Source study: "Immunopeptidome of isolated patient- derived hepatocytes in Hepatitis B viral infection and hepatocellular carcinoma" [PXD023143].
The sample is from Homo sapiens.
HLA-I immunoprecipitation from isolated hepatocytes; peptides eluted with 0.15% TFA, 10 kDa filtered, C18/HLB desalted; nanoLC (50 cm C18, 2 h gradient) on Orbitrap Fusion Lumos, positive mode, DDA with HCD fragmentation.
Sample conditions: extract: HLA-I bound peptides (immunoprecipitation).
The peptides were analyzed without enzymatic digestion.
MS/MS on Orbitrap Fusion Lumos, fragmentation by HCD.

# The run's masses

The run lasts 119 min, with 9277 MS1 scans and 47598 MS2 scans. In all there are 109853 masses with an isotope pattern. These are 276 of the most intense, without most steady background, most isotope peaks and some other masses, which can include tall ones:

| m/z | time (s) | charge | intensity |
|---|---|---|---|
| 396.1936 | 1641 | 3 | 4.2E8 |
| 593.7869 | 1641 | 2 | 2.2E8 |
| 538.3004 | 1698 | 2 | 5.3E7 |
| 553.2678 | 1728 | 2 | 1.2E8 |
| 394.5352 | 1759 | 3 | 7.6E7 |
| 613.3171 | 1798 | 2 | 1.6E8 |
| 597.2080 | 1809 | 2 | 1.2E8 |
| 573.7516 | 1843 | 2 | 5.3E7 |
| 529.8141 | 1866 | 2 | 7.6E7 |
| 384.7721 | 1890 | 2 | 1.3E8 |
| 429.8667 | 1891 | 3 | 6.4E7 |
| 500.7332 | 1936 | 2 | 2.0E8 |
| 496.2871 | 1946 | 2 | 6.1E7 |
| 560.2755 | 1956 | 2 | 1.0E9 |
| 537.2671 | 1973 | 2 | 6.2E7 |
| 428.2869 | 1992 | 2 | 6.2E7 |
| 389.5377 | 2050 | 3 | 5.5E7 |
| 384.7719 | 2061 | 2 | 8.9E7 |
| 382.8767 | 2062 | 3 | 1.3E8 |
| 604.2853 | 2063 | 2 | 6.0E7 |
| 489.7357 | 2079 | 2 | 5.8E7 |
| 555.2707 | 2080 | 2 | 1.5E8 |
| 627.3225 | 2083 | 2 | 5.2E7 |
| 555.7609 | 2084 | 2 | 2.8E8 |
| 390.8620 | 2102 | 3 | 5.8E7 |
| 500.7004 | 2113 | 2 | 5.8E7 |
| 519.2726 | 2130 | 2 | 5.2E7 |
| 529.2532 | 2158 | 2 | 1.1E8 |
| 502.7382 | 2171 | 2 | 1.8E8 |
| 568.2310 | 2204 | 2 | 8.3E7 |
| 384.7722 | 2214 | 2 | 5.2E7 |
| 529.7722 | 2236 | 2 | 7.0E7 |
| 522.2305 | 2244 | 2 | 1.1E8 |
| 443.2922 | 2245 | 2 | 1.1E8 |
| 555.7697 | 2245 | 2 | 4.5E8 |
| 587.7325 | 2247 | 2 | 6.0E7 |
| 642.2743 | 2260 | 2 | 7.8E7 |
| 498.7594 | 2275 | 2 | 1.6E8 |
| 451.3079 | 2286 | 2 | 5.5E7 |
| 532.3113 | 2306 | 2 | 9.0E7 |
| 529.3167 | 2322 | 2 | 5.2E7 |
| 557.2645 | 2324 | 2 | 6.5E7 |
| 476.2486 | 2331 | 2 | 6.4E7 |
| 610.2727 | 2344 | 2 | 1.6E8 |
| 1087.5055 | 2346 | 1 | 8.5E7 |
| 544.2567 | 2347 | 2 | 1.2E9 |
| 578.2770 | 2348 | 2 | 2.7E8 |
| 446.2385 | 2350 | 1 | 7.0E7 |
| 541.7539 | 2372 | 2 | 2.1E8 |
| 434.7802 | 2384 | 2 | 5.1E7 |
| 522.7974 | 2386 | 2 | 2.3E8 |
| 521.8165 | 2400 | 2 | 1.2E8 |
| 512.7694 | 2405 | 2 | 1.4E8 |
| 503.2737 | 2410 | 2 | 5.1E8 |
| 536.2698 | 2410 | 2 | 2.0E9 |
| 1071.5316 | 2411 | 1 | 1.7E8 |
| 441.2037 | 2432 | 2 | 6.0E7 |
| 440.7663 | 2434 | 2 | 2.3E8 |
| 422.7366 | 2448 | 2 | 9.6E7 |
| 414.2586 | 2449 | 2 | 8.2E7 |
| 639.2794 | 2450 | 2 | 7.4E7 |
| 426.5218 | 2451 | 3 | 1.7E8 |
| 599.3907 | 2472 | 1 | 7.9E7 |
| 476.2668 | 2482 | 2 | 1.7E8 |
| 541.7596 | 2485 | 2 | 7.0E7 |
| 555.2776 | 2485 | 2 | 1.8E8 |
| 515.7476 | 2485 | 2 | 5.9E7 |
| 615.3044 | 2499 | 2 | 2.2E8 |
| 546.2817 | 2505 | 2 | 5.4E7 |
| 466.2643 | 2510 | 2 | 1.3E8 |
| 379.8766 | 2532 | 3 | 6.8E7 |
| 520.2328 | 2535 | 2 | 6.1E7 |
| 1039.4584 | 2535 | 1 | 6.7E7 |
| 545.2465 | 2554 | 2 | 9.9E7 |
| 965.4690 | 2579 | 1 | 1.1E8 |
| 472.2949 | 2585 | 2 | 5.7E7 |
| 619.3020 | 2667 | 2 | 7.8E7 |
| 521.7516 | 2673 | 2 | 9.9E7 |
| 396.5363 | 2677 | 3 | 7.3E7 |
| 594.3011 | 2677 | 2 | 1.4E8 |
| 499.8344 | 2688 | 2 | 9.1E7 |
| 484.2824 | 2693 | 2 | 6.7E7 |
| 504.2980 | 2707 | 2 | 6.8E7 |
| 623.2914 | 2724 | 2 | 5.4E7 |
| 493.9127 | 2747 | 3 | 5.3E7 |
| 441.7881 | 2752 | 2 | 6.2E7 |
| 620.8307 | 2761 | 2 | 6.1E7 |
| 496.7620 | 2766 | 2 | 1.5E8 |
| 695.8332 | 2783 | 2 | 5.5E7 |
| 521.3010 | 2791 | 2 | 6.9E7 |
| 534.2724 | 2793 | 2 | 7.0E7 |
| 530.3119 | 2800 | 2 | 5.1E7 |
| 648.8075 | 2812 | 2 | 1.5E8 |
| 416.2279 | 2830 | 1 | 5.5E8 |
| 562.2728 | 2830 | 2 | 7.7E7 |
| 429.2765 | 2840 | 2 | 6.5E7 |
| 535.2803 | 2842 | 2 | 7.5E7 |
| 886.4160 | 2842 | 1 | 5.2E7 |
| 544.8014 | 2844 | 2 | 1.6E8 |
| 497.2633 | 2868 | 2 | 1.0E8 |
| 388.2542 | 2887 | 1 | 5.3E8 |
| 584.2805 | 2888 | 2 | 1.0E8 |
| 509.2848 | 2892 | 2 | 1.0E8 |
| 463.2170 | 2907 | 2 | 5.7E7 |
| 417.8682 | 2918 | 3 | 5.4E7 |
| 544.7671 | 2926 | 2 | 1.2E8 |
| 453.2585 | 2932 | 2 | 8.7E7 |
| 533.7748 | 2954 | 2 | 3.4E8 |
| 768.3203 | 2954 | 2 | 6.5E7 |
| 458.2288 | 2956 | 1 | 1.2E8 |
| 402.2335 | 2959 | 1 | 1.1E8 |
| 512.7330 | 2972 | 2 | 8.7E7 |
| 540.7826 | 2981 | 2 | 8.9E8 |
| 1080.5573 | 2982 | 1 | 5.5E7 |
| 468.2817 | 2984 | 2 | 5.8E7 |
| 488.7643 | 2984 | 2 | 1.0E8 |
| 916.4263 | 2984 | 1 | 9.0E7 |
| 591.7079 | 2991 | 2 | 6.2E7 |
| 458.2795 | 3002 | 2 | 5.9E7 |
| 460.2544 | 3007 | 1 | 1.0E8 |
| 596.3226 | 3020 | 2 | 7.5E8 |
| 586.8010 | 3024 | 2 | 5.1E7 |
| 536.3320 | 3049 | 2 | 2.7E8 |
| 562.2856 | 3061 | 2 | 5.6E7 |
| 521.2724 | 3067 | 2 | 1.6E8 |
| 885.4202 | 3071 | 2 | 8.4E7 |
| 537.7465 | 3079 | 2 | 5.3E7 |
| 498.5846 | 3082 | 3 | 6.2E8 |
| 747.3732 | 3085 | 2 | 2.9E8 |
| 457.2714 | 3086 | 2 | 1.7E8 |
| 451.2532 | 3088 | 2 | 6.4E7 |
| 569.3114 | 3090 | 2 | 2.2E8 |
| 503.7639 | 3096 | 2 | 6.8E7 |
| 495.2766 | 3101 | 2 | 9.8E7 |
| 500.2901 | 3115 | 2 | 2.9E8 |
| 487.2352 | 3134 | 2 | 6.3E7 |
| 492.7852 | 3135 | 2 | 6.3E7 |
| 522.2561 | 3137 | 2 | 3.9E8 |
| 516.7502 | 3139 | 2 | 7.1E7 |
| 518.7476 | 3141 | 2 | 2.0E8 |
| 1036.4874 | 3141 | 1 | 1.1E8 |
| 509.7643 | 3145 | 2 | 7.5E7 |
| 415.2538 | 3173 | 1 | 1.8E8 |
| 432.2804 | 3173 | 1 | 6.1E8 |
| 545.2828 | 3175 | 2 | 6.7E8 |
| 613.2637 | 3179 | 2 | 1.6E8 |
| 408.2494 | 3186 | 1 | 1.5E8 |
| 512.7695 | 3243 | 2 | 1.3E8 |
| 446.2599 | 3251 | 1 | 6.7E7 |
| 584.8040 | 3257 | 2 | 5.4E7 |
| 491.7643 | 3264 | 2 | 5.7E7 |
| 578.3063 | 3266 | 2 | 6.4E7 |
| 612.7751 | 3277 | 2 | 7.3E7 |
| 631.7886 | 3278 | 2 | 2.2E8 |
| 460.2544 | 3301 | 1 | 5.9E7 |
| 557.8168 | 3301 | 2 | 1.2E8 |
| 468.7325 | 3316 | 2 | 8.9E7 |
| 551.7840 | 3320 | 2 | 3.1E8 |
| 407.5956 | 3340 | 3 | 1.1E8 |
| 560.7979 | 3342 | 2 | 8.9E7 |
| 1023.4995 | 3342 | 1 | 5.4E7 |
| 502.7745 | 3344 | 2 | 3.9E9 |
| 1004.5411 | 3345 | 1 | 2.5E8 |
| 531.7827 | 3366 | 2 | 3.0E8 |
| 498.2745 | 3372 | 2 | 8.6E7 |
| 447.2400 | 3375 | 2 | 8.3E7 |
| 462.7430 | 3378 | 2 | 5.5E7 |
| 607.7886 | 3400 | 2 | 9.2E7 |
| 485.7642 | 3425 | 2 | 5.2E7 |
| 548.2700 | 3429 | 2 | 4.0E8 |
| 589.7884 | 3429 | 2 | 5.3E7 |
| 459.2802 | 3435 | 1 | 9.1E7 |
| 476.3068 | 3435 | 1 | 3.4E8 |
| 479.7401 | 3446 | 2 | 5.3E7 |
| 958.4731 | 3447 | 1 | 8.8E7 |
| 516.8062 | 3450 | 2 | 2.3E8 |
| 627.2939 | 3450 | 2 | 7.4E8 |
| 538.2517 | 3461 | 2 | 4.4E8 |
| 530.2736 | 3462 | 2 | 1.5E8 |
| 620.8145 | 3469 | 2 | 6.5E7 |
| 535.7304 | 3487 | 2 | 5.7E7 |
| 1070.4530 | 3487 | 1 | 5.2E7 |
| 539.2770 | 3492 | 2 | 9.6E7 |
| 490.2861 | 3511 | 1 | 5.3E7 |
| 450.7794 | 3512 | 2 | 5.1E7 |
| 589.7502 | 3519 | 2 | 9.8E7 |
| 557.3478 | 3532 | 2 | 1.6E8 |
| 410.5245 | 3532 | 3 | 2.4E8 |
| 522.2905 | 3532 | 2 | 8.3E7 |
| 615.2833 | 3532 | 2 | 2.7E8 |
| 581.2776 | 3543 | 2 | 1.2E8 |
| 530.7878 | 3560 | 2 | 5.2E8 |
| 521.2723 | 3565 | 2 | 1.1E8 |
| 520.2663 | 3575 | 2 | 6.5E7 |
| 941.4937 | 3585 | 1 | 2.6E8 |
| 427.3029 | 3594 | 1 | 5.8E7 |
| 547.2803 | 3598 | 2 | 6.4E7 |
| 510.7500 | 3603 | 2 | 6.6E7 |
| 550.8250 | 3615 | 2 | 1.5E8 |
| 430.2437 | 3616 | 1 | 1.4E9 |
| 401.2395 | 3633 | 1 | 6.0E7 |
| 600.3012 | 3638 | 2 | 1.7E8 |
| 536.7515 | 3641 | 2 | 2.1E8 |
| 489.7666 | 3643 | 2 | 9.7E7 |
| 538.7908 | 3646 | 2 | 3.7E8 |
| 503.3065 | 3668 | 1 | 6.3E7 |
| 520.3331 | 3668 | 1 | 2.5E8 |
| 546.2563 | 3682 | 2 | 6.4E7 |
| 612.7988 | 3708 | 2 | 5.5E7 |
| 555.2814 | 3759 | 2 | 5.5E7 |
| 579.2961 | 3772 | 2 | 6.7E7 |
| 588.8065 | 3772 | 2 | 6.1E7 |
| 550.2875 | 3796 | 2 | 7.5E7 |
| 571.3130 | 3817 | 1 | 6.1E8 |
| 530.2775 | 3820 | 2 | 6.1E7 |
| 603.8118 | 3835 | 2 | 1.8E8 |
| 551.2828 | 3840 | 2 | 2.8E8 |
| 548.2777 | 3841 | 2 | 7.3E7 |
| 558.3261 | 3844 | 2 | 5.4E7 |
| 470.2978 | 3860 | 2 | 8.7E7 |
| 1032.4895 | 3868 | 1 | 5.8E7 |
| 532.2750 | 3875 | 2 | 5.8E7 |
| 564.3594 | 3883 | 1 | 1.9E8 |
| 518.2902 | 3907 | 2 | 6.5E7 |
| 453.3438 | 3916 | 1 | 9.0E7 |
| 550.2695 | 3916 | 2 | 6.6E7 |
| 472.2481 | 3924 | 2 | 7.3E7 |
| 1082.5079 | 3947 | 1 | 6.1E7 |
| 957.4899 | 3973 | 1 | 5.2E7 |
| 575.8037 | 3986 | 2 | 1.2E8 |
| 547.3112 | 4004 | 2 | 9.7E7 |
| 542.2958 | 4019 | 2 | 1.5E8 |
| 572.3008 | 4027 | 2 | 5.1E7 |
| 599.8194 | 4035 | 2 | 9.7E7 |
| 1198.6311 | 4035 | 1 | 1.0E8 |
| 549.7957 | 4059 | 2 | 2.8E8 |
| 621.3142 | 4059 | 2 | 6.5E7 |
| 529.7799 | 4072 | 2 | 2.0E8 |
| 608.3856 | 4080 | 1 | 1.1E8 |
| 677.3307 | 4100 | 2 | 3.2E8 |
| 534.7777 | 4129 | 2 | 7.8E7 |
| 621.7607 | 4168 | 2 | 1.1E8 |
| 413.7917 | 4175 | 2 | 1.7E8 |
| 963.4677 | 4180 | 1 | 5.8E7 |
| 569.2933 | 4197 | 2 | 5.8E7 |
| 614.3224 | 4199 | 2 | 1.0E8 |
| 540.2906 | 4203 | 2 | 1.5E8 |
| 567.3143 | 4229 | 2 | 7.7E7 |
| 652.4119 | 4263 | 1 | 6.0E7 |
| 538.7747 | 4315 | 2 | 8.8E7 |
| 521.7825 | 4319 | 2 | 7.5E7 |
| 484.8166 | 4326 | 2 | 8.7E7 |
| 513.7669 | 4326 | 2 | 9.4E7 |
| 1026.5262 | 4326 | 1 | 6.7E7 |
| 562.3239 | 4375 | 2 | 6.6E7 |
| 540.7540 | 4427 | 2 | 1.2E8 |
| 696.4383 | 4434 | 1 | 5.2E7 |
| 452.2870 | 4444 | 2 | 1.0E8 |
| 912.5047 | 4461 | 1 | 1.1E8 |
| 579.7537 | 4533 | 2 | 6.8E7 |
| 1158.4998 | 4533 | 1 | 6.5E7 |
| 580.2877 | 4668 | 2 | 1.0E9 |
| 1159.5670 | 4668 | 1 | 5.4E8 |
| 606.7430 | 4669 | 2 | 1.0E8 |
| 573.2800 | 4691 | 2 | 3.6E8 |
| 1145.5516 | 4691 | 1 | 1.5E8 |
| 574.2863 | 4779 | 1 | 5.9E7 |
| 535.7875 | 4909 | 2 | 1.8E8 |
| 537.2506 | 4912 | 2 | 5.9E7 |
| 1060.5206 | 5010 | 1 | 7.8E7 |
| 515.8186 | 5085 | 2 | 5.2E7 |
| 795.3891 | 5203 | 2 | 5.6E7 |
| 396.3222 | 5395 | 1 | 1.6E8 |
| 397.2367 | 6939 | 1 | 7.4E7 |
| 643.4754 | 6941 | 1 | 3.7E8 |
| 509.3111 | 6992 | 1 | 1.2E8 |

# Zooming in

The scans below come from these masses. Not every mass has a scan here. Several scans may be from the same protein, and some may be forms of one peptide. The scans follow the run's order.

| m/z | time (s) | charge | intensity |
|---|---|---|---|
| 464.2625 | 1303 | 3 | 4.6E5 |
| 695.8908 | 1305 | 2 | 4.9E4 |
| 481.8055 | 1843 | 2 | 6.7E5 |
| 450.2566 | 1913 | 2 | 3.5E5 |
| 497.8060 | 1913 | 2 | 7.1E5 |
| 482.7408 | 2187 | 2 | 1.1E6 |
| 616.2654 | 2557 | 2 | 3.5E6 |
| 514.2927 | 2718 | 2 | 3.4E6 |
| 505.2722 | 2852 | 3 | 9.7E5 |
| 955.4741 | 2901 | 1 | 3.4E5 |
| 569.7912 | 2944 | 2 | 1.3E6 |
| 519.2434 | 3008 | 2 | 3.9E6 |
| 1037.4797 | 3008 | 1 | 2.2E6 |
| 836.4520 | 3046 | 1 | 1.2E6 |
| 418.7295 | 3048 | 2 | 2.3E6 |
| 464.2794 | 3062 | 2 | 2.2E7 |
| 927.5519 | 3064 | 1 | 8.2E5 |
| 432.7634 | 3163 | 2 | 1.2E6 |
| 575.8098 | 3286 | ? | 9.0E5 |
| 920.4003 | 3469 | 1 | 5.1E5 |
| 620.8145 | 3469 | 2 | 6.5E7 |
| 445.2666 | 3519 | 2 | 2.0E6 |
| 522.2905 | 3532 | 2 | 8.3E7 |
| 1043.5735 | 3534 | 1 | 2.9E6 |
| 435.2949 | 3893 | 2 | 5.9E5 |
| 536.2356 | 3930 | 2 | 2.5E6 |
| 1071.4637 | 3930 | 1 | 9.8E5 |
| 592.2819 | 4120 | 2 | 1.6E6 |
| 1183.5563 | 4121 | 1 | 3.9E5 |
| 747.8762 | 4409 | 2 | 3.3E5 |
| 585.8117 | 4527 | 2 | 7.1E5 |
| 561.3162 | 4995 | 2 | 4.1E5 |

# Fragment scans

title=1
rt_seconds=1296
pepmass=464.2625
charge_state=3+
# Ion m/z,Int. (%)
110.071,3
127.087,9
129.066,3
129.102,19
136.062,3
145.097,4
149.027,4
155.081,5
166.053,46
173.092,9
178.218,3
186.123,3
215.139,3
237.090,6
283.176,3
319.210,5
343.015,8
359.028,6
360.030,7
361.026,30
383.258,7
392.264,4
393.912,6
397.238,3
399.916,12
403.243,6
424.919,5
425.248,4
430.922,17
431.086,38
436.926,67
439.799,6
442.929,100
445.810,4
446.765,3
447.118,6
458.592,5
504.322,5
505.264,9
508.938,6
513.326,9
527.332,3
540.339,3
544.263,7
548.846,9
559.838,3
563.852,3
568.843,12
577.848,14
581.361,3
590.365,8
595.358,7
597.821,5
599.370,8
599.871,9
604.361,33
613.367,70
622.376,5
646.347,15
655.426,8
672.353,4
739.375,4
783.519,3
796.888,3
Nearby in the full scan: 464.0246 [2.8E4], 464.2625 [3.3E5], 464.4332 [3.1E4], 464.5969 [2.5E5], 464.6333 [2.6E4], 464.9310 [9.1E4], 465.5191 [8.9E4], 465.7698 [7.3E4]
Sequence: ELRKKKIEEAM[+15.9949], fairly confident; alternatively KRLKEKLEAEM[+15.9949], doubtful
The evidence is split between these peptides.
Fragments explained for the leading candidate: {"y1": 166.053, "y2-CH4SO": 173.092, "a2": 215.139, "y2": 237.090, "b5-H2O^2+": 319.210, "b6-H2O^2+": 383.258, "b6^2+": 392.264, "b7-H2O^2+": 439.799, "p-CH4SO^3+": 442.929, "b8-H2O^2+": 504.322, "b8^2+": 513.326, "b4": 527.332, "y5-CH4SO": 544.263, "b9-H2O^2+": 568.843, "b9^2+": 577.848, "b10-H2O^2+": 604.361, "b10^2+": 613.367, "b5": 655.426, "y6-CH4SO": 672.353, "b6": 783.519}

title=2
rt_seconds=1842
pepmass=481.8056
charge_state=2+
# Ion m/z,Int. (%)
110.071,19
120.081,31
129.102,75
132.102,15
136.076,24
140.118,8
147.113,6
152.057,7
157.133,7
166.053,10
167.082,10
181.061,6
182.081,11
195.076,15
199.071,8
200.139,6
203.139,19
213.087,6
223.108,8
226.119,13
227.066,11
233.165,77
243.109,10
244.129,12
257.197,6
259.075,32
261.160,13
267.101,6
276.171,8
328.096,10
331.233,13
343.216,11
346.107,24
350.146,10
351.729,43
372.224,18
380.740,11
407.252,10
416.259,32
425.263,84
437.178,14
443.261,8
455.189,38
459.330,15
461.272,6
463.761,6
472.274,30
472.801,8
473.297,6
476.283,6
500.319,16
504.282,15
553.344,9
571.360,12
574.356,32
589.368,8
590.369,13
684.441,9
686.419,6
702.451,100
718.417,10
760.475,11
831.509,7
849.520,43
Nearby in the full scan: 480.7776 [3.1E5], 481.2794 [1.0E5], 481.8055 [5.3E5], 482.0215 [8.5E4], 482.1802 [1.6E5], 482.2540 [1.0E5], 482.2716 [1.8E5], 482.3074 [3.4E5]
Sequence: LFKDKKAL, confident
Peaks accounted for: {"immonium F": 120.081, "y1": 132.102, "int. KA": 200.139, "y2": 203.139, "a2": 233.165, "b4-NH3^2+": 244.129, "int. KK": 257.197, "b2": 261.160, "int. FK": 276.171, "y3": 331.233, "y6-NH3^2+": 343.216, "y6^2+": 351.729, "b3-NH3": 372.224, "b6^2+": 380.740, "b7-H2O^2+": 407.252, "b7^2+": 416.259, "y7^2+": 425.263, "int. DKKA": 443.261, "y4": 459.330, "p-H2O^2+": 472.801, "p-NH3^2+": 473.297, "a4": 476.283, "int. KDKK": 500.319, "b4": 504.282, "y5": 574.356, "y6-H2O": 684.441, "y6": 702.451, "b6": 760.475, "b7": 831.509, "y7": 849.520}

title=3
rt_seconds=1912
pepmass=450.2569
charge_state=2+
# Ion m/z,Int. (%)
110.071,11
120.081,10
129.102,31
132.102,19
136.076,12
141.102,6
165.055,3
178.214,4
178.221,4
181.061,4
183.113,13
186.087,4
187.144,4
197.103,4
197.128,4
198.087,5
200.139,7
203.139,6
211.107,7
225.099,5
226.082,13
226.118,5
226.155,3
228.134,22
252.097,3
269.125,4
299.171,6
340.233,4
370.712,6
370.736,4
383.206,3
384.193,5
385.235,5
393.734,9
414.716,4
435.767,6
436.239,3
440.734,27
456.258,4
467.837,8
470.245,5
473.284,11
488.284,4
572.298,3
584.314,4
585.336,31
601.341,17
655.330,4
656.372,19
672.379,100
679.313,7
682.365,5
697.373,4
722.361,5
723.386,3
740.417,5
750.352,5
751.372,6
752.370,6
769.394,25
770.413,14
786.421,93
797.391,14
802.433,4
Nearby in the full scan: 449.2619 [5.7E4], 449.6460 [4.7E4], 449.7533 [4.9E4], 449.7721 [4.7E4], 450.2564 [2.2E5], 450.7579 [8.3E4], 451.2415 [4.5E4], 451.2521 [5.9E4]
Sequence: INAQRNAL, confident
Peaks accounted for: {"y1": 132.102, "int. NA": 186.087, "a2": 200.139, "y2": 203.139, "b2-NH3": 211.107, "b2": 228.134, "b3": 299.171, "y4-NH3": 456.258, "int. NAQR": 470.245, "y4": 473.284, "y5-NH3": 584.314, "y5": 601.341, "y6": 672.379, "b6": 697.373, "y7-NH3": 769.394, "y7": 786.421}
Likely co-fragmented peptide: QNAPREAL, 2+, precursor 449.74. Ions: y4 488.284, y5 585.336, y6 656.372, y7 770.413

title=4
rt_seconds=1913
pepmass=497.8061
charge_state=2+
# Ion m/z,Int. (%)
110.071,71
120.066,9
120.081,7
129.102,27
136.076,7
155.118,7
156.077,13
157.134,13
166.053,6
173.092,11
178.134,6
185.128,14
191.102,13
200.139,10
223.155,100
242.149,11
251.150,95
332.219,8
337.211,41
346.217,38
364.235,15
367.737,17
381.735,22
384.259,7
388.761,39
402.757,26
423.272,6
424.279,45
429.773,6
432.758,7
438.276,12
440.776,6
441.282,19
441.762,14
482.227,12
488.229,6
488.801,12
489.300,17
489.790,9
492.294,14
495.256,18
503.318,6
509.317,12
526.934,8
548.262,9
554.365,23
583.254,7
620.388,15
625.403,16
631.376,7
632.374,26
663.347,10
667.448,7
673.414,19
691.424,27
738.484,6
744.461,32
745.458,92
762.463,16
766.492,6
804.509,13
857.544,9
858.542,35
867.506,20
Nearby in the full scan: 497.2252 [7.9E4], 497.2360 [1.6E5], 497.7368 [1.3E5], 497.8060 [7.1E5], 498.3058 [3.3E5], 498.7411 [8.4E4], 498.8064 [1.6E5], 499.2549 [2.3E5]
Sequence: HIIQKAIAT, confident
Peaks accounted for: {"immonium H": 110.071, "y1": 120.066, "int. AI-CO": 157.134, "y2-H2O": 173.092, "int. AI": 185.128, "y2": 191.102, "int. KA": 200.139, "a2": 223.155, "int. IQ": 242.149, "b2": 251.150, "b6-H2O^2+": 337.211, "b6^2+": 346.217, "b3": 364.235, "int. KAIA": 384.259, "b7^2+": 402.757, "b8^2+": 438.276, "int. IQKA": 441.282, "p-H2O^2+": 488.801, "b4": 492.294, "y5": 503.318, "b5": 620.388, "y6": 631.376, "b6-H2O": 673.414, "b6": 691.424, "y7": 744.461, "b7": 804.509, "y8": 857.544}

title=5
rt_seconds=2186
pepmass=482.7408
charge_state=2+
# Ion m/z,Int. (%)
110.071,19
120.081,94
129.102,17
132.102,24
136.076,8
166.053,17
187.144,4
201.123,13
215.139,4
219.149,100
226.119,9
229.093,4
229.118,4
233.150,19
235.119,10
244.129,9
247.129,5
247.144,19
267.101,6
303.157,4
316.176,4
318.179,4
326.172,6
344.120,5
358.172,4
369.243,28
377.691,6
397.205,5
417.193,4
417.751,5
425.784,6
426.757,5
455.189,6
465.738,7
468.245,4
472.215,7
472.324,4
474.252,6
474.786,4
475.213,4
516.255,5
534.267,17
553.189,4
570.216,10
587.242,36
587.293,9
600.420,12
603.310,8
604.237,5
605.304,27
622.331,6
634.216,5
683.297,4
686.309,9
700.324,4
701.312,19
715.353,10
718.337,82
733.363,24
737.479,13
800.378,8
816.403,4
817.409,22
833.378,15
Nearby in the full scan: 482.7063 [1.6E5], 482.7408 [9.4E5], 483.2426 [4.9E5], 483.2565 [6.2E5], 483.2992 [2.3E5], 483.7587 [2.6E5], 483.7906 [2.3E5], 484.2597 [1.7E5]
Sequence: FVDKNNDL, confident
Peaks accounted for: {"immonium F": 120.081, "y1": 132.102, "a2": 219.149, "int. NN": 229.093, "y2-H2O": 229.118, "int. DK": 244.129, "y2": 247.129, "b2": 247.144, "int. NND": 344.120, "int. DKN": 358.172, "b7^2+": 417.193, "int. DKNN": 472.215, "y4": 475.213, "y5": 603.310, "y6-H2O": 700.324, "y6": 718.337, "y7-NH3": 800.378, "y7": 817.409, "b7": 833.378}

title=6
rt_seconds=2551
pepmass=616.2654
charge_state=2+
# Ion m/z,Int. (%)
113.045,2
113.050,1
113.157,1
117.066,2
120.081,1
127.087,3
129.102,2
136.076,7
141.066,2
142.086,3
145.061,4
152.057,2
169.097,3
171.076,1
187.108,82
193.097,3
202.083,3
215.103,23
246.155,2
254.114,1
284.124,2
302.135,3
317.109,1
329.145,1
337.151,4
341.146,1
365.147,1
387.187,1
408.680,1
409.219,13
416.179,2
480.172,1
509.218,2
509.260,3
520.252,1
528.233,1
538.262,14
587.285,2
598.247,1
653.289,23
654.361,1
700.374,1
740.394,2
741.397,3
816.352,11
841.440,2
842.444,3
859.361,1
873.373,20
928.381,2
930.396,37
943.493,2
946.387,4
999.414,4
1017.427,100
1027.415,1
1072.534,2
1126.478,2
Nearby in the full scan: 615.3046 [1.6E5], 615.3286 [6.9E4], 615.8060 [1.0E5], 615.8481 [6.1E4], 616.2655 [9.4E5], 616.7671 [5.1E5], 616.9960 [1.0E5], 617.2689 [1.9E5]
Sequence: unidentified

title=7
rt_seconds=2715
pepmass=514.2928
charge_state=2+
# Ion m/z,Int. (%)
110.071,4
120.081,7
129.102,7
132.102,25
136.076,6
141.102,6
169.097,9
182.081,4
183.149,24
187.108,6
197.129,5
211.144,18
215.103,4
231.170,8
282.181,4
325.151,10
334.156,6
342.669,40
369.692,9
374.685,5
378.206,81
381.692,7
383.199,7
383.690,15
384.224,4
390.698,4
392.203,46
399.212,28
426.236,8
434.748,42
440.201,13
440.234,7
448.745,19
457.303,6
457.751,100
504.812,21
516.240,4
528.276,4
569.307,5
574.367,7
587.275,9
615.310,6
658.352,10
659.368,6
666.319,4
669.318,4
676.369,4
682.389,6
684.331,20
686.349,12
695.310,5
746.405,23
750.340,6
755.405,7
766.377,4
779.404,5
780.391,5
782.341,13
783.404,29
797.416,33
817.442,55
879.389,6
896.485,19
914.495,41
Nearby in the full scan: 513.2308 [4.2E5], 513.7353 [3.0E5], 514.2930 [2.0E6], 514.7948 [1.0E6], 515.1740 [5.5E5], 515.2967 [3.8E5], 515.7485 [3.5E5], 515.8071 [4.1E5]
Sequence: LPASKANDVL, confident
Peaks accounted for: {"y1": 132.102, "int. PA-CO": 141.102, "int. PA": 169.097, "a2": 183.149, "int. DV-CO": 187.108, "b2": 211.144, "int. DV": 215.103, "y2": 231.170, "b3": 282.181, "int. PASK": 384.224, "b8-NH3^2+": 390.698, "b8^2+": 399.212, "b9-NH3^2+": 440.234, "b9^2+": 448.745, "y9^2+": 457.751, "int. PASKAN": 569.307, "y6": 659.368, "b7": 682.389, "y7": 746.405, "b8-H2O": 779.404, "b8-NH3": 780.391, "b8": 797.416, "y8": 817.442, "b9": 896.485, "y9": 914.495}

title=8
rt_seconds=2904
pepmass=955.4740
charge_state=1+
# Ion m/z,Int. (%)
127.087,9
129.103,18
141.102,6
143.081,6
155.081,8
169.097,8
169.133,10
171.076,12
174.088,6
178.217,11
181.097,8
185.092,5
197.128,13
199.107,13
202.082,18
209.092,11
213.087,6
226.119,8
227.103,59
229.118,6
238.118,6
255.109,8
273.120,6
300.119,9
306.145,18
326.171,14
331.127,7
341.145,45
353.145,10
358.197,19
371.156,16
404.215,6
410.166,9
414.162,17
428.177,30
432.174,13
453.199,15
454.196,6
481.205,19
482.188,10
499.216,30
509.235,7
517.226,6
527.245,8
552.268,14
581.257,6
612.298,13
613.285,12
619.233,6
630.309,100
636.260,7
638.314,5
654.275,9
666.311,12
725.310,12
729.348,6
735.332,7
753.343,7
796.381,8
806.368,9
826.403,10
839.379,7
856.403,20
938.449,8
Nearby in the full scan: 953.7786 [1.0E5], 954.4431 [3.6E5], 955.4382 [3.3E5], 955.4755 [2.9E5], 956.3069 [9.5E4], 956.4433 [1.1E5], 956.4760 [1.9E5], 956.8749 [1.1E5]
Sequence: VPEPENSAL, confident
Peaks accounted for: {"a2": 169.133, "b2": 197.128, "int. NSA-H2O": 255.109, "int. NSA": 273.120, "b3": 326.171, "int. ENS": 331.127, "int. PEN": 341.145, "y4": 404.215, "int. PENS": 428.177, "int. PEPE": 453.199, "int. PENSA": 499.216, "b5": 552.268, "y6-H2O": 612.298, "y6-NH3": 613.285, "y6": 630.309, "a6": 638.314, "int. PEPENS": 654.275, "b6": 666.311, "b7-H2O": 735.332, "b7": 753.343, "b8-H2O": 806.368, "y8-NH3": 839.379, "y8": 856.403, "p-NH3": 938.449}

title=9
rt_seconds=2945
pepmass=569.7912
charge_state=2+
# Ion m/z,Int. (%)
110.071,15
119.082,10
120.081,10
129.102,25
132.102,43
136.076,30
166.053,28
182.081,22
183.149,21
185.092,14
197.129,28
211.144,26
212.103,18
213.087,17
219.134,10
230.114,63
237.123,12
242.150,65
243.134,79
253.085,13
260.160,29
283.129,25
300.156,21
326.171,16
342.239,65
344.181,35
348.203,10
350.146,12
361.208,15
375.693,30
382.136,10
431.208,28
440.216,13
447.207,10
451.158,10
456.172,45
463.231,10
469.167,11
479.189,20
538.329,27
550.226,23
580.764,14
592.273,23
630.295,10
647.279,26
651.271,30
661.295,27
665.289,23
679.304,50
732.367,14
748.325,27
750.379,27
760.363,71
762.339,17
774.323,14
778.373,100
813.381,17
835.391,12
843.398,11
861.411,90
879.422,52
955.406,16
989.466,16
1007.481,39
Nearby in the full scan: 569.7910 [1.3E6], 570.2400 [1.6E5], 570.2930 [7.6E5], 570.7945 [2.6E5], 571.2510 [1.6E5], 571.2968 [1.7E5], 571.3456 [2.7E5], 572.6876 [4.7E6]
Sequence: LPHDESVTQL, confident
Peaks accounted for: {"immonium H": 110.071, "y1": 132.102, "a2": 183.149, "b2": 211.144, "int. TQ-H2O": 212.103, "int. TQ": 230.114, "y2-H2O": 242.150, "y2-NH3": 243.134, "y2": 260.160, "y3-NH3": 344.181, "b3": 348.203, "int. PHD": 350.146, "y3": 361.208, "int. HDE": 382.136, "b8-H2O^2+": 431.208, "b8^2+": 440.216, "b4": 463.231, "int. HDES": 469.167, "int. PHDE": 479.189, "b5": 592.273, "b6-H2O": 661.295, "int. PHDESV": 665.289, "b6": 679.304, "a7": 750.379, "b7-H2O": 760.363, "b7": 778.373, "b8-H2O": 861.411, "b8": 879.422, "b9-H2O": 989.466, "b9": 1007.481}

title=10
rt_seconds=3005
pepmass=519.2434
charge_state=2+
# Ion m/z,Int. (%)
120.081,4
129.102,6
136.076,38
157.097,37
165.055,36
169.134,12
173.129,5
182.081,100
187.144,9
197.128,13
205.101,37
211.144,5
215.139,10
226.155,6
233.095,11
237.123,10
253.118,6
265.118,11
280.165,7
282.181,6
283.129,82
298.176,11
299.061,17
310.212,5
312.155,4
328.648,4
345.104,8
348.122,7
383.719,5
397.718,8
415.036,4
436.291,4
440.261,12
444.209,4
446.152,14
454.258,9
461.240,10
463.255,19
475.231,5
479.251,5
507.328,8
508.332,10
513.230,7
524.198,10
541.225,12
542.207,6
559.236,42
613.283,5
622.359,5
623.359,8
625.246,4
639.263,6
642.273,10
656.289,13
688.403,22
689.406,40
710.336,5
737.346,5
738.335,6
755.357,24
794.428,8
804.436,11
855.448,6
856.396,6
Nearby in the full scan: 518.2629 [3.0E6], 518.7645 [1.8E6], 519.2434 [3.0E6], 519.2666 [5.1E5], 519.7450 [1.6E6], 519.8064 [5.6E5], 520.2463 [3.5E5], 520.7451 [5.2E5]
Sequence: LTDNDPVTY, confident
Peaks accounted for: {"immonium Y": 136.076, "y1": 182.081, "a2": 187.144, "b2-H2O": 197.128, "b2": 215.139, "y2-H2O": 265.118, "int. PVT-H2O": 280.165, "y2": 283.129, "int. PVT": 298.176, "b3-H2O": 312.155, "int. DND": 345.104, "b4": 444.209, "int. TDND": 446.152, "y4-H2O": 461.240, "y4": 479.251, "b5-H2O": 541.225, "b5-NH3": 542.207, "b5": 559.236, "b6-NH3": 639.263, "b6": 656.289, "b7-H2O": 737.346, "b7-NH3": 738.335, "b7": 755.357}

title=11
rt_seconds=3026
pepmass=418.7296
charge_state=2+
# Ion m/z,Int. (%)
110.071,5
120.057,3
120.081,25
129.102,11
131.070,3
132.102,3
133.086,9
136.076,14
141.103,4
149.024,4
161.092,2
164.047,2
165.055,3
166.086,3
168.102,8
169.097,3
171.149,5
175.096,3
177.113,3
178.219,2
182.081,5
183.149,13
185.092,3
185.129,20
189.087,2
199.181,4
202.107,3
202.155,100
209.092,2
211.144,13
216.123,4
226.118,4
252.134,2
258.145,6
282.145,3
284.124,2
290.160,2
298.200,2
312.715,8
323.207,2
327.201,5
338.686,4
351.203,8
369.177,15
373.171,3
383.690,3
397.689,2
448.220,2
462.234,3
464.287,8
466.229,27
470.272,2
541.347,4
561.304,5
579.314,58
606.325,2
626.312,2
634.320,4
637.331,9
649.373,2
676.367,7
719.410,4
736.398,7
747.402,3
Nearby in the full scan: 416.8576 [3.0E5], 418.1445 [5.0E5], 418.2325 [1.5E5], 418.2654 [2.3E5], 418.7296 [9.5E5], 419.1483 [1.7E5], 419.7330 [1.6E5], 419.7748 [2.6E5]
Sequence: LPPGVDPAA, confident
Peaks accounted for: {"y2": 161.092, "a2": 183.149, "b2": 211.144, "int. PPG": 252.134, "y3": 258.145, "int. DPA": 284.124, "int. PPGV": 351.203, "int. PGVD": 369.177, "y4": 373.171, "b5": 464.287, "int. PPGVD": 466.229, "b6-H2O": 561.304, "b6": 579.314, "y7": 626.312, "b7": 676.367, "a8": 719.410, "b8": 747.402}

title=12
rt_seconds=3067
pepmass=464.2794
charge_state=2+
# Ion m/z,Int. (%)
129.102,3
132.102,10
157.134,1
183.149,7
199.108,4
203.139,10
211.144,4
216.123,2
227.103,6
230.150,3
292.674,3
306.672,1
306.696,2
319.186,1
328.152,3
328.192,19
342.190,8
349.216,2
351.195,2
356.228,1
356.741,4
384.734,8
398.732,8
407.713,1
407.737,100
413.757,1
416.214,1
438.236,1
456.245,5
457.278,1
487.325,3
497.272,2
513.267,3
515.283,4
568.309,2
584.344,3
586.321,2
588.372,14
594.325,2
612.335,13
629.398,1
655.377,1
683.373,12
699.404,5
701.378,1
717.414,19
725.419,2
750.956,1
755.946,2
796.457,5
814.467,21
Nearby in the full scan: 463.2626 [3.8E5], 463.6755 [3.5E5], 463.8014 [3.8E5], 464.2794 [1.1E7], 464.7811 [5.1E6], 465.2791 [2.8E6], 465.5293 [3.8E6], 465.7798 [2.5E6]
Sequence: LPETKGVAL, fairly confident; alternatively LPTTQALAL, doubtful
The evidence is split between these peptides.
Fragments explained for the leading candidate: {"y1": 132.102, "a2": 183.149, "int. PE-CO": 199.108, "y2": 203.139, "b2": 211.144, "int. PE": 227.103, "int. TK": 230.150, "int. PET": 328.152, "int. KGVA": 356.228, "b8^2+": 398.732, "y8^2+": 407.737, "int. ETKG": 416.214, "int. PETK": 456.245, "y5": 487.325, "int. PETKG": 513.267, "y6": 588.372, "int. PETKGV": 612.335, "y7-H2O": 699.404, "y7": 717.414, "b7": 725.419, "b8": 796.457, "y8": 814.467}

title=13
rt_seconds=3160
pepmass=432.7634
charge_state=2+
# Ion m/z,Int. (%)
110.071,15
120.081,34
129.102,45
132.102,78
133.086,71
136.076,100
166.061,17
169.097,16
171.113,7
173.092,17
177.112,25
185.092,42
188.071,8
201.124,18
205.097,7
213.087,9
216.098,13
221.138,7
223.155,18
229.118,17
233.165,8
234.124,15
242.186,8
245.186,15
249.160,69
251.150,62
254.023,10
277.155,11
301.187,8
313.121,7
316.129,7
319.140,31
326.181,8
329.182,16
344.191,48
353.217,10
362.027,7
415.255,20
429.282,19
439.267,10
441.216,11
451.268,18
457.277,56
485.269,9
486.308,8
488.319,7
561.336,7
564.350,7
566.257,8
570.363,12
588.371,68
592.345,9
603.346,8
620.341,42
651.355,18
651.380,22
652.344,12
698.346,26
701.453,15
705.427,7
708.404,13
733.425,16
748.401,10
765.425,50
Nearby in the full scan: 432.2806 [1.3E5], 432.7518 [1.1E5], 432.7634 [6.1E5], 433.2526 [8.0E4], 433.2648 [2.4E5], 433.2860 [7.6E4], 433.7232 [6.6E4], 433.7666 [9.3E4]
Sequence: YIKSGALL, tentative; alternatively YITKNLL, doubtful
The evidence is split between these peptides.
Fragments explained for the leading candidate: {"y1": 132.102, "immonium Y": 136.076, "int. SGA": 216.098, "y2": 245.186, "a2": 249.160, "b2": 277.155, "int. SGAL": 329.182, "int. KSGA": 344.191, "y6-H2O": 570.363, "y6": 588.371, "a6": 592.345, "b6": 620.341, "y7": 701.453, "a7": 705.427, "b7": 733.425}

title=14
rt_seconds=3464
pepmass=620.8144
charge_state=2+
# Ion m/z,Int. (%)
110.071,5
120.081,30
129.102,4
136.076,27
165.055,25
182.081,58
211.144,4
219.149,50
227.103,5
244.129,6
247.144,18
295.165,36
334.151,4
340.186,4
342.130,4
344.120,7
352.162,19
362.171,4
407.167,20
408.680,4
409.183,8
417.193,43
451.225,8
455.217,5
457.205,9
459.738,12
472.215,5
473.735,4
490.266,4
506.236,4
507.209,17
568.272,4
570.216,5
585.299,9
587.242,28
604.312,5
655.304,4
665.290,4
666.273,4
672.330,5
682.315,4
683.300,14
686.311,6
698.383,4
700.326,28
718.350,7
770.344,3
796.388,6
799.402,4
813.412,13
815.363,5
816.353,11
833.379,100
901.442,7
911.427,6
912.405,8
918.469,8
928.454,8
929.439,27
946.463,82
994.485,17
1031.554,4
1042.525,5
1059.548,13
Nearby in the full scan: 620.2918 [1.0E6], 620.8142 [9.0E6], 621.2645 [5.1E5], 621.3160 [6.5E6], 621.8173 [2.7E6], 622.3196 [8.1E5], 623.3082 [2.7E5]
Relative to scan 5, the neutral mass is about 276.15 Da heavier. Shared peaks include scan 5's b2, b7 and b7^2+. Shifted by that mass: scan 5's y6 to 994.485 (y8 here).
Sequence: FVDKNNDLLY, confident
Peaks accounted for: {"immonium F": 120.081, "immonium Y": 136.076, "y1": 182.081, "a2": 219.149, "int. DK": 244.129, "b2": 247.144, "y2": 295.165, "int. NND": 344.120, "b3": 362.171, "b7-NH3^2+": 408.680, "b7^2+": 417.193, "int. NNDL": 457.205, "int. DKNN": 472.215, "b8^2+": 473.735, "b4": 490.266, "b5": 604.312, "b6": 718.350, "b7-H2O": 815.363, "b7-NH3": 816.353, "b7": 833.379, "a8": 918.469, "b8-H2O": 928.454, "b8-NH3": 929.439, "b8": 946.463, "y8": 994.485, "a9": 1031.554, "b9-NH3": 1042.525, "b9": 1059.548}

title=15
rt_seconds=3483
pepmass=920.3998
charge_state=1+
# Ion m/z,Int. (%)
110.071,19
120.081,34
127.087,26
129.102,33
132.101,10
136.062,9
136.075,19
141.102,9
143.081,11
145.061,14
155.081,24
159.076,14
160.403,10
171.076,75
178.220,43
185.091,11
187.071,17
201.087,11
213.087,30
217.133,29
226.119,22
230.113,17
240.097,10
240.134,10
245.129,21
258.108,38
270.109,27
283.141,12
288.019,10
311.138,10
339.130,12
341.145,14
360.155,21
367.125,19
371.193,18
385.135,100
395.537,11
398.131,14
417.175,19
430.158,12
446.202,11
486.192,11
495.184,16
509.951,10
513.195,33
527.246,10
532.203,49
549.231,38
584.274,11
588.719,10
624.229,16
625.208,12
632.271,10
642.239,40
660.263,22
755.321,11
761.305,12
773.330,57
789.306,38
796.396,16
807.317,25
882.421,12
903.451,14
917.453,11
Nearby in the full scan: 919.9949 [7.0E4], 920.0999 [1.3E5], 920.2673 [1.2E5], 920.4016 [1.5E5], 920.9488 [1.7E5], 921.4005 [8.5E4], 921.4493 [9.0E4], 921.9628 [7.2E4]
Sequence: FPDGDQEL, confident
Peaks accounted for: {"immonium F": 120.081, "y1": 132.101, "a2": 217.133, "b2": 245.129, "int. PDG": 270.109, "b3": 360.155, "y3-H2O": 371.193, "int. PDGD": 385.135, "b4": 417.175, "int. GDQE": 430.158, "int. PDGDQ": 513.195, "b5": 532.203, "a6": 632.271, "int. PDGDQE": 642.239, "b6": 660.263, "y7-H2O": 755.321, "a7": 761.305, "y7": 773.330, "b7": 789.306}

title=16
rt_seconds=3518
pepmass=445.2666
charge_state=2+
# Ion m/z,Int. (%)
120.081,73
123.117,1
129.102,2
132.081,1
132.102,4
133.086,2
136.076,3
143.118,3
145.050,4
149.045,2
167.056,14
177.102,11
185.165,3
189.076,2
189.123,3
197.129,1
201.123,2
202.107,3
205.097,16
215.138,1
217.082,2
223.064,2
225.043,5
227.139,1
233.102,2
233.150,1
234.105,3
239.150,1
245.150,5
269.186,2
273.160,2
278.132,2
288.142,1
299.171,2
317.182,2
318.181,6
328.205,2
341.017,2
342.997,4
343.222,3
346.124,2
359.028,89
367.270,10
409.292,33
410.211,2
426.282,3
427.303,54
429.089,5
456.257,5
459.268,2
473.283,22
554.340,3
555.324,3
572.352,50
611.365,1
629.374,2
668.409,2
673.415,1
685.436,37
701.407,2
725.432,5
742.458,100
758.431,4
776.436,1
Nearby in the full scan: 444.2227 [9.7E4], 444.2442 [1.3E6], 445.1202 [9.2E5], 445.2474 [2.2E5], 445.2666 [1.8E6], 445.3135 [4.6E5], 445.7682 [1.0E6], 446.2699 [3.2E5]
Sequence: FGLVRQGL, confident
Peaks accounted for: {"immonium F": 120.081, "y1": 132.102, "a2": 177.102, "y2": 189.123, "b2": 205.097, "y3-H2O": 299.171, "y3": 317.182, "b3": 318.181, "y6^2+": 343.222, "int. GLVR": 426.282, "y4-NH3": 456.257, "y4": 473.283, "y5-NH3": 555.324, "y5": 572.352, "y6-NH3": 668.409, "a6": 673.415, "y6": 685.436, "b6": 701.407, "y7-NH3": 725.432, "y7": 742.458, "b7": 758.431}

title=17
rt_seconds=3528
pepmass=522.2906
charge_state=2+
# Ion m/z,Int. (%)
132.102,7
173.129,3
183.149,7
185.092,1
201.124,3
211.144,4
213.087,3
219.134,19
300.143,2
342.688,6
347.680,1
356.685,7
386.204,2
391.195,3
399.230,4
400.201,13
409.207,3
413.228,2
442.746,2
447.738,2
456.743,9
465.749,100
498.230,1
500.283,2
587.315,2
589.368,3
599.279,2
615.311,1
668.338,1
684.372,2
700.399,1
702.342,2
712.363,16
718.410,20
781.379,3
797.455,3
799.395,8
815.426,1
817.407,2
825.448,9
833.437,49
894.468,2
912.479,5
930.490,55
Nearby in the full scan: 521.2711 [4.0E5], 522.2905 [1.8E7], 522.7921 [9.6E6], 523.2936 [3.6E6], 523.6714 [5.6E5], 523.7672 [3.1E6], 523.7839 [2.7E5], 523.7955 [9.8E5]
Sequence: LPDERTISL, confident
Peaks accounted for: {"y1": 132.102, "a2": 183.149, "int. PD-CO": 185.092, "y2-H2O": 201.124, "b2": 211.144, "int. PD": 213.087, "y2": 219.134, "b6-H2O^2+": 347.680, "b6^2+": 356.685, "b7^2+": 413.228, "b8-H2O^2+": 447.738, "b8^2+": 456.743, "y8^2+": 465.749, "int. PDER": 498.230, "int. ERTI": 500.283, "y5": 589.368, "int. PDERT": 599.279, "a6": 684.372, "y6-H2O": 700.399, "b6": 712.363, "y6": 718.410, "a7": 797.455, "y7-H2O": 815.426, "b7": 825.448, "y7": 833.437, "b8-H2O": 894.468, "b8": 912.479, "y8": 930.490}

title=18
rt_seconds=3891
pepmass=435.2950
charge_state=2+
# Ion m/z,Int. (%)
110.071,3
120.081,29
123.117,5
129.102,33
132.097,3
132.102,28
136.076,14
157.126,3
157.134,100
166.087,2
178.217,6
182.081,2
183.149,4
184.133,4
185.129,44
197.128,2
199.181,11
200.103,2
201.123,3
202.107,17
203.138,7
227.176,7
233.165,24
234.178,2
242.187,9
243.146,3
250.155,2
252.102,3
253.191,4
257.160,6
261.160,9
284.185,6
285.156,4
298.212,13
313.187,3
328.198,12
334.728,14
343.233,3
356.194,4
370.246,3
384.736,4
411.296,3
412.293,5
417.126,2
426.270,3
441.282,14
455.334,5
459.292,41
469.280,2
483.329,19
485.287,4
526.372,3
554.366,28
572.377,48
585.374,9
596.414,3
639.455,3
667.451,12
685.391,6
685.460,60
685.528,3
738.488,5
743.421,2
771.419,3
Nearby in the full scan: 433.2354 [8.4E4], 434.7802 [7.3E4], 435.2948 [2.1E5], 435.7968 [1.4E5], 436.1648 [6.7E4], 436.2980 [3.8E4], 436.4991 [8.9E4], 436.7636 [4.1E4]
Sequence: ALLLKGAAL, confident
Peaks accounted for: {"y1": 132.102, "a2": 157.134, "b2": 185.129, "int. LL-CO": 199.181, "int. GAA": 200.103, "y2": 203.138, "int. LL": 227.176, "int. LK": 242.187, "int. KGA": 257.160, "b3": 298.212, "y4-H2O": 313.187, "int. KGAA": 328.198, "y7^2+": 343.233, "int. LKGA": 370.246, "b4": 411.296, "int. LLKG": 412.293, "y5": 459.292, "y6": 572.377, "b6": 596.414, "a7": 639.455, "b7": 667.451, "y7": 685.460, "b8": 738.488}

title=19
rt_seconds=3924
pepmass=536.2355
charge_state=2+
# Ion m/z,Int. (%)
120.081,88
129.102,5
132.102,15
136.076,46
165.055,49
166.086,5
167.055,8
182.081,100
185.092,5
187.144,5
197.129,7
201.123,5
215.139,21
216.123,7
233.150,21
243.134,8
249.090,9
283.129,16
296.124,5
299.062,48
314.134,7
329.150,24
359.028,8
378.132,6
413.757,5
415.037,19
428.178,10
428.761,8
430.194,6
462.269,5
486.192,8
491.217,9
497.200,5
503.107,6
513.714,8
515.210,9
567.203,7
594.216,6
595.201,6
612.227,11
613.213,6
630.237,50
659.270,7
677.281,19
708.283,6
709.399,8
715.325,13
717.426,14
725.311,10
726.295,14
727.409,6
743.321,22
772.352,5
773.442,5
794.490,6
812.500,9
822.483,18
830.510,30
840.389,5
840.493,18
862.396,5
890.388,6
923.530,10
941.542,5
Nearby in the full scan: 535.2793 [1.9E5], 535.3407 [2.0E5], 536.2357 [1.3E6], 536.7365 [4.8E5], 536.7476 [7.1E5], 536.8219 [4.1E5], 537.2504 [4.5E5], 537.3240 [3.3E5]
Sequence: PSENSDLFY, confident
Peaks accounted for: {"immonium F": 120.081, "immonium Y": 136.076, "y1": 182.081, "b2": 185.092, "b3-H2O": 296.124, "b3": 314.134, "y2": 329.150, "b4": 428.178, "int. NSDL": 430.194, "b5-H2O": 497.200, "b5": 515.210, "b6-H2O": 612.227, "b6-NH3": 613.213, "b6": 630.237, "a7": 715.325, "b7-H2O": 725.311, "b7-NH3": 726.295, "b7": 743.321, "a8": 862.396, "b8": 890.388}

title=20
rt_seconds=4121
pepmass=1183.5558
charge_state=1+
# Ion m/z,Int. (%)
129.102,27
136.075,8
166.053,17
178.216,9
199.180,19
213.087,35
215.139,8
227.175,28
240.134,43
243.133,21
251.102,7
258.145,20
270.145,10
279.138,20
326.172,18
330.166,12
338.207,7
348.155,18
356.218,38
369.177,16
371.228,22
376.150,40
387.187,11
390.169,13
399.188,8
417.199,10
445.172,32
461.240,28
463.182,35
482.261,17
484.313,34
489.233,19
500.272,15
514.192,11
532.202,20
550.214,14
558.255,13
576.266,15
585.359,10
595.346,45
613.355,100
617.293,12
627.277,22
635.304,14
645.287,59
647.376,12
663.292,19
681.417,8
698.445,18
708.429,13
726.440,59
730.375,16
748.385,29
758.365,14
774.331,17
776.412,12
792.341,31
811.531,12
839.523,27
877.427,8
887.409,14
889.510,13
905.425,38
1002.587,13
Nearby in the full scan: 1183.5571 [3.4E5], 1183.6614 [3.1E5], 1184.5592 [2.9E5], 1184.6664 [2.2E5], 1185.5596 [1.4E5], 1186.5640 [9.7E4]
Sequence: LPDYSSIEIM[+15.9949], confident
Peaks accounted for: {"immonium Y": 136.075, "y1": 166.053, "y2-CH4SO": 215.139, "y2": 279.138, "b3": 326.172, "y3-H2O": 390.169, "a4": 461.240, "b4": 489.233, "b5-H2O": 558.255, "b5": 576.266, "a6": 635.304, "b6-H2O": 645.287, "b6": 663.292, "b7-H2O": 758.365, "a8": 877.427, "b8-H2O": 887.409, "b8": 905.425}

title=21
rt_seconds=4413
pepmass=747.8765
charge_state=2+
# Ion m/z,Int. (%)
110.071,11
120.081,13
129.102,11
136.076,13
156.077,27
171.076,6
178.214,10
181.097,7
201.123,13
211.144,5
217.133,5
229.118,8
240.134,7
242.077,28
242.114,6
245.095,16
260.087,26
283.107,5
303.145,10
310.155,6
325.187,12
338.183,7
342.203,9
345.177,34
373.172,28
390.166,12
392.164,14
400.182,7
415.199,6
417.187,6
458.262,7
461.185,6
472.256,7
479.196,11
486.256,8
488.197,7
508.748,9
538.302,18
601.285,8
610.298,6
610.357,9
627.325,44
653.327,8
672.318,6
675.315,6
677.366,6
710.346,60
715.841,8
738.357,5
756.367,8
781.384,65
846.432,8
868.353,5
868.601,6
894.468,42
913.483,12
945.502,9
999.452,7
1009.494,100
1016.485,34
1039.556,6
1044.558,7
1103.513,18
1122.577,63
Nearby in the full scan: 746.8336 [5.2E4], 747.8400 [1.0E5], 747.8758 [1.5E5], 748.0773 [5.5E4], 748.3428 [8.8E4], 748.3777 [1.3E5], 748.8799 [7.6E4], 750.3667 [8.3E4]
Sequence: GSDIIDLAGDTVRY, confident
Peaks accounted for: {"immonium Y": 136.076, "int. TV": 201.123, "int. DI": 229.118, "b3-H2O": 242.077, "b3": 260.087, "y2": 338.183, "int. DII": 342.203, "a4": 345.177, "b4": 373.172, "a5": 458.262, "int. DTVR": 472.256, "b5": 486.256, "y4": 538.302, "b6": 601.285, "y5": 653.327, "y6": 710.346, "y7": 781.384, "y8": 894.468, "y9": 1009.494, "y10": 1122.577}

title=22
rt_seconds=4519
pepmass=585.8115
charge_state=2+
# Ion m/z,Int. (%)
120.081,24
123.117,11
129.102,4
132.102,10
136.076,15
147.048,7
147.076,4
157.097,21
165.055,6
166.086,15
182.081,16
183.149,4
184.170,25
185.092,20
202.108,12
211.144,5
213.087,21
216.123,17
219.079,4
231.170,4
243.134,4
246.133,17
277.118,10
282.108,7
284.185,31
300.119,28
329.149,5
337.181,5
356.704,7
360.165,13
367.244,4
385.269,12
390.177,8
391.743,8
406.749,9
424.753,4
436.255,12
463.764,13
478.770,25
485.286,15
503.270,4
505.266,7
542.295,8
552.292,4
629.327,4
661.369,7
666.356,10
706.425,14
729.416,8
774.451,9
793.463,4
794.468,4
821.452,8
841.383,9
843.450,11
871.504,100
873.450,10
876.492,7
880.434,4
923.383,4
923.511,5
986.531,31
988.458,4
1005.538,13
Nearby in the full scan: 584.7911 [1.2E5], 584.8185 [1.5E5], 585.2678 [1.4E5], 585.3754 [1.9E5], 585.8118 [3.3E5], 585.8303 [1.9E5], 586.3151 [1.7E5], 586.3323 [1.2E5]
Sequence: SPDPLRPLEF, confident
Peaks accounted for: {"immonium F": 120.081, "a2": 157.097, "y1": 166.086, "int. PL-CO": 183.149, "b2": 185.092, "int. PL": 211.144, "int. PD": 213.087, "int. LE": 243.134, "y2-H2O": 277.118, "b3-H2O": 282.108, "b3": 300.119, "int. PLR": 367.244, "y7^2+": 436.255, "b9^2+": 503.270, "y4": 505.266, "y9^2+": 542.295, "y5": 661.369, "b6": 666.356, "int. PLRPLE": 706.425, "y6": 774.451, "y7": 871.504, "b8": 876.492, "y8": 986.531, "b9": 1005.538}

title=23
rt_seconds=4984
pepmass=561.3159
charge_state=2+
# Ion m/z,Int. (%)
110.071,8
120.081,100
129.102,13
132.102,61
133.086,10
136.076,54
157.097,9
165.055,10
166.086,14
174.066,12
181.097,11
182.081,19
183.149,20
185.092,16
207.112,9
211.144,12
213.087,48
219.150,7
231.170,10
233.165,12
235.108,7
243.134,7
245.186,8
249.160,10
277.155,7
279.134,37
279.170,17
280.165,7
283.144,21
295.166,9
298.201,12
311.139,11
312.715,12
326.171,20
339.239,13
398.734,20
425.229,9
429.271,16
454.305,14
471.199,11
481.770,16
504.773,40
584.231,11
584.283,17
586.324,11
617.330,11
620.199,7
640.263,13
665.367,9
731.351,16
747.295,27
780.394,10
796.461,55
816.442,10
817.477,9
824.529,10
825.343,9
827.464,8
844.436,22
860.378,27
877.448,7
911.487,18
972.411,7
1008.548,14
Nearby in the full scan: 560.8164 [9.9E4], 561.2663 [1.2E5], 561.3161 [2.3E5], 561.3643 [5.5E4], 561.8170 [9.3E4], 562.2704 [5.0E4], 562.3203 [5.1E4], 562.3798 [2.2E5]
Sequence: LPDPLKYYL, confident
Peaks accounted for: {"y1": 132.102, "immonium Y": 136.076, "a2": 183.149, "b2": 211.144, "y2-H2O": 277.155, "y2": 295.166, "b3": 326.171, "int. PLK": 339.239, "y6^2+": 398.734, "y8^2+": 504.773, "y4": 586.324, "int. PLKYY": 665.367, "y6": 796.461, "b7": 827.464, "y7": 911.487, "y8": 1008.548}

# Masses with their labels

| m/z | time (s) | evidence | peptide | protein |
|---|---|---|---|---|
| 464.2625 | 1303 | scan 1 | ELRKKKIEEAM[+15.9949] | SF3B2 |
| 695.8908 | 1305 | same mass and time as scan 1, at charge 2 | ELRKKKIEEAM[+15.9949] | SF3B2 |
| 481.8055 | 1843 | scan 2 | LFKDKKAL | MYO1B |
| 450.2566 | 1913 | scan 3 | INAQRNAL | TRIP12 |
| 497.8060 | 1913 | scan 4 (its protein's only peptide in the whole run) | HIIQKAIAT | RICTOR (rests on one peptide) |
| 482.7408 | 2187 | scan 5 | FVDKNNDL | MYO1B |
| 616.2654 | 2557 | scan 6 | not assigned | - |
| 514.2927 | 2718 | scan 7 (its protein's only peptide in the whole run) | LPASKANDVL | PROZ (rests on one peptide) |
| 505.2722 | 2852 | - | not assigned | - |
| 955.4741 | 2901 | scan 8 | VPEPENSAL | PSMD2 |
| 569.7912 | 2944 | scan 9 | LPHDESVTQL | ZC3H7B |
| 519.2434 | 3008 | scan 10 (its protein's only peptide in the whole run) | LTDNDPVTY | ABCC3 (rests on one peptide) |
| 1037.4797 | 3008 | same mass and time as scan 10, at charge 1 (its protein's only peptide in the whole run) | LTDNDPVTY | ABCC3 (rests on one peptide) |
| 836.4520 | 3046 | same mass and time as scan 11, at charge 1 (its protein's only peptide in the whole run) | LPPGVDPAA | HSPB6 (rests on one peptide) |
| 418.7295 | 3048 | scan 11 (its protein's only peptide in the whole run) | LPPGVDPAA | HSPB6 (rests on one peptide) |
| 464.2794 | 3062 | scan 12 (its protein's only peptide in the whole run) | LPETKGVAL | SLC22A1 (rests on one peptide) |
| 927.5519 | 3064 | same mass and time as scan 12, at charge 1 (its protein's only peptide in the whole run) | LPETKGVAL | SLC22A1 (rests on one peptide) |
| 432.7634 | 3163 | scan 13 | YIKSGALL (uncertain) | PSMD2, if the peptide is right |
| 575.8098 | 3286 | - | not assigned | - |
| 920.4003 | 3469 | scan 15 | FPDGDQEL | RBM23 |
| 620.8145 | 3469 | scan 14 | FVDKNNDLLY | MYO1B |
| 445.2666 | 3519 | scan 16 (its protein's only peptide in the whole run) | FGLVRQGL | PRKD2 (rests on one peptide) |
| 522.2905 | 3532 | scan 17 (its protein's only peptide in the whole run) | LPDERTISL | CSTF1 (rests on one peptide) |
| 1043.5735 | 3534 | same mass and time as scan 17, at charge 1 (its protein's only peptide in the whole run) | LPDERTISL | CSTF1 (rests on one peptide) |
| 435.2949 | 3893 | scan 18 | ALLLKGAAL | ANAPC7 |
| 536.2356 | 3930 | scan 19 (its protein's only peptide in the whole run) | PSENSDLFY | DHCR24 (rests on one peptide) |
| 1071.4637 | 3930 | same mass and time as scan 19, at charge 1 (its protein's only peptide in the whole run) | PSENSDLFY | DHCR24 (rests on one peptide) |
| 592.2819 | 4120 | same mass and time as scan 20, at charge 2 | LPDYSSIEIM[+15.9949] | TRIP12 |
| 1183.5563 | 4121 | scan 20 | LPDYSSIEIM[+15.9949] | TRIP12 |
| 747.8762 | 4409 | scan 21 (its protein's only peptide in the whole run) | GSDIIDLAGDTVRY | CAPN15 (rests on one peptide) |
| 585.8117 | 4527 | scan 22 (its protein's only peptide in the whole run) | SPDPLRPLEF | FLYWCH1 (rests on one peptide) |
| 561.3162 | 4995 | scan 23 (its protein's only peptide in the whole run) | LPDPLKYYL | PCMTD2 (rests on one peptide) |

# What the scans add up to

- Scans 2, 5 and 14: 3 peptides of Unconventional myosin-Ib (MYO1B, O43795). These scans cover residues 526-535 and 947-954 of its 1136 residues.
- Scans 3 and 20: 2 peptides of E3 ubiquitin-protein ligase TRIP12 (TRIP12, Q14669). These scans cover residues 575-582 and 1965-1974 of its 1992 residues.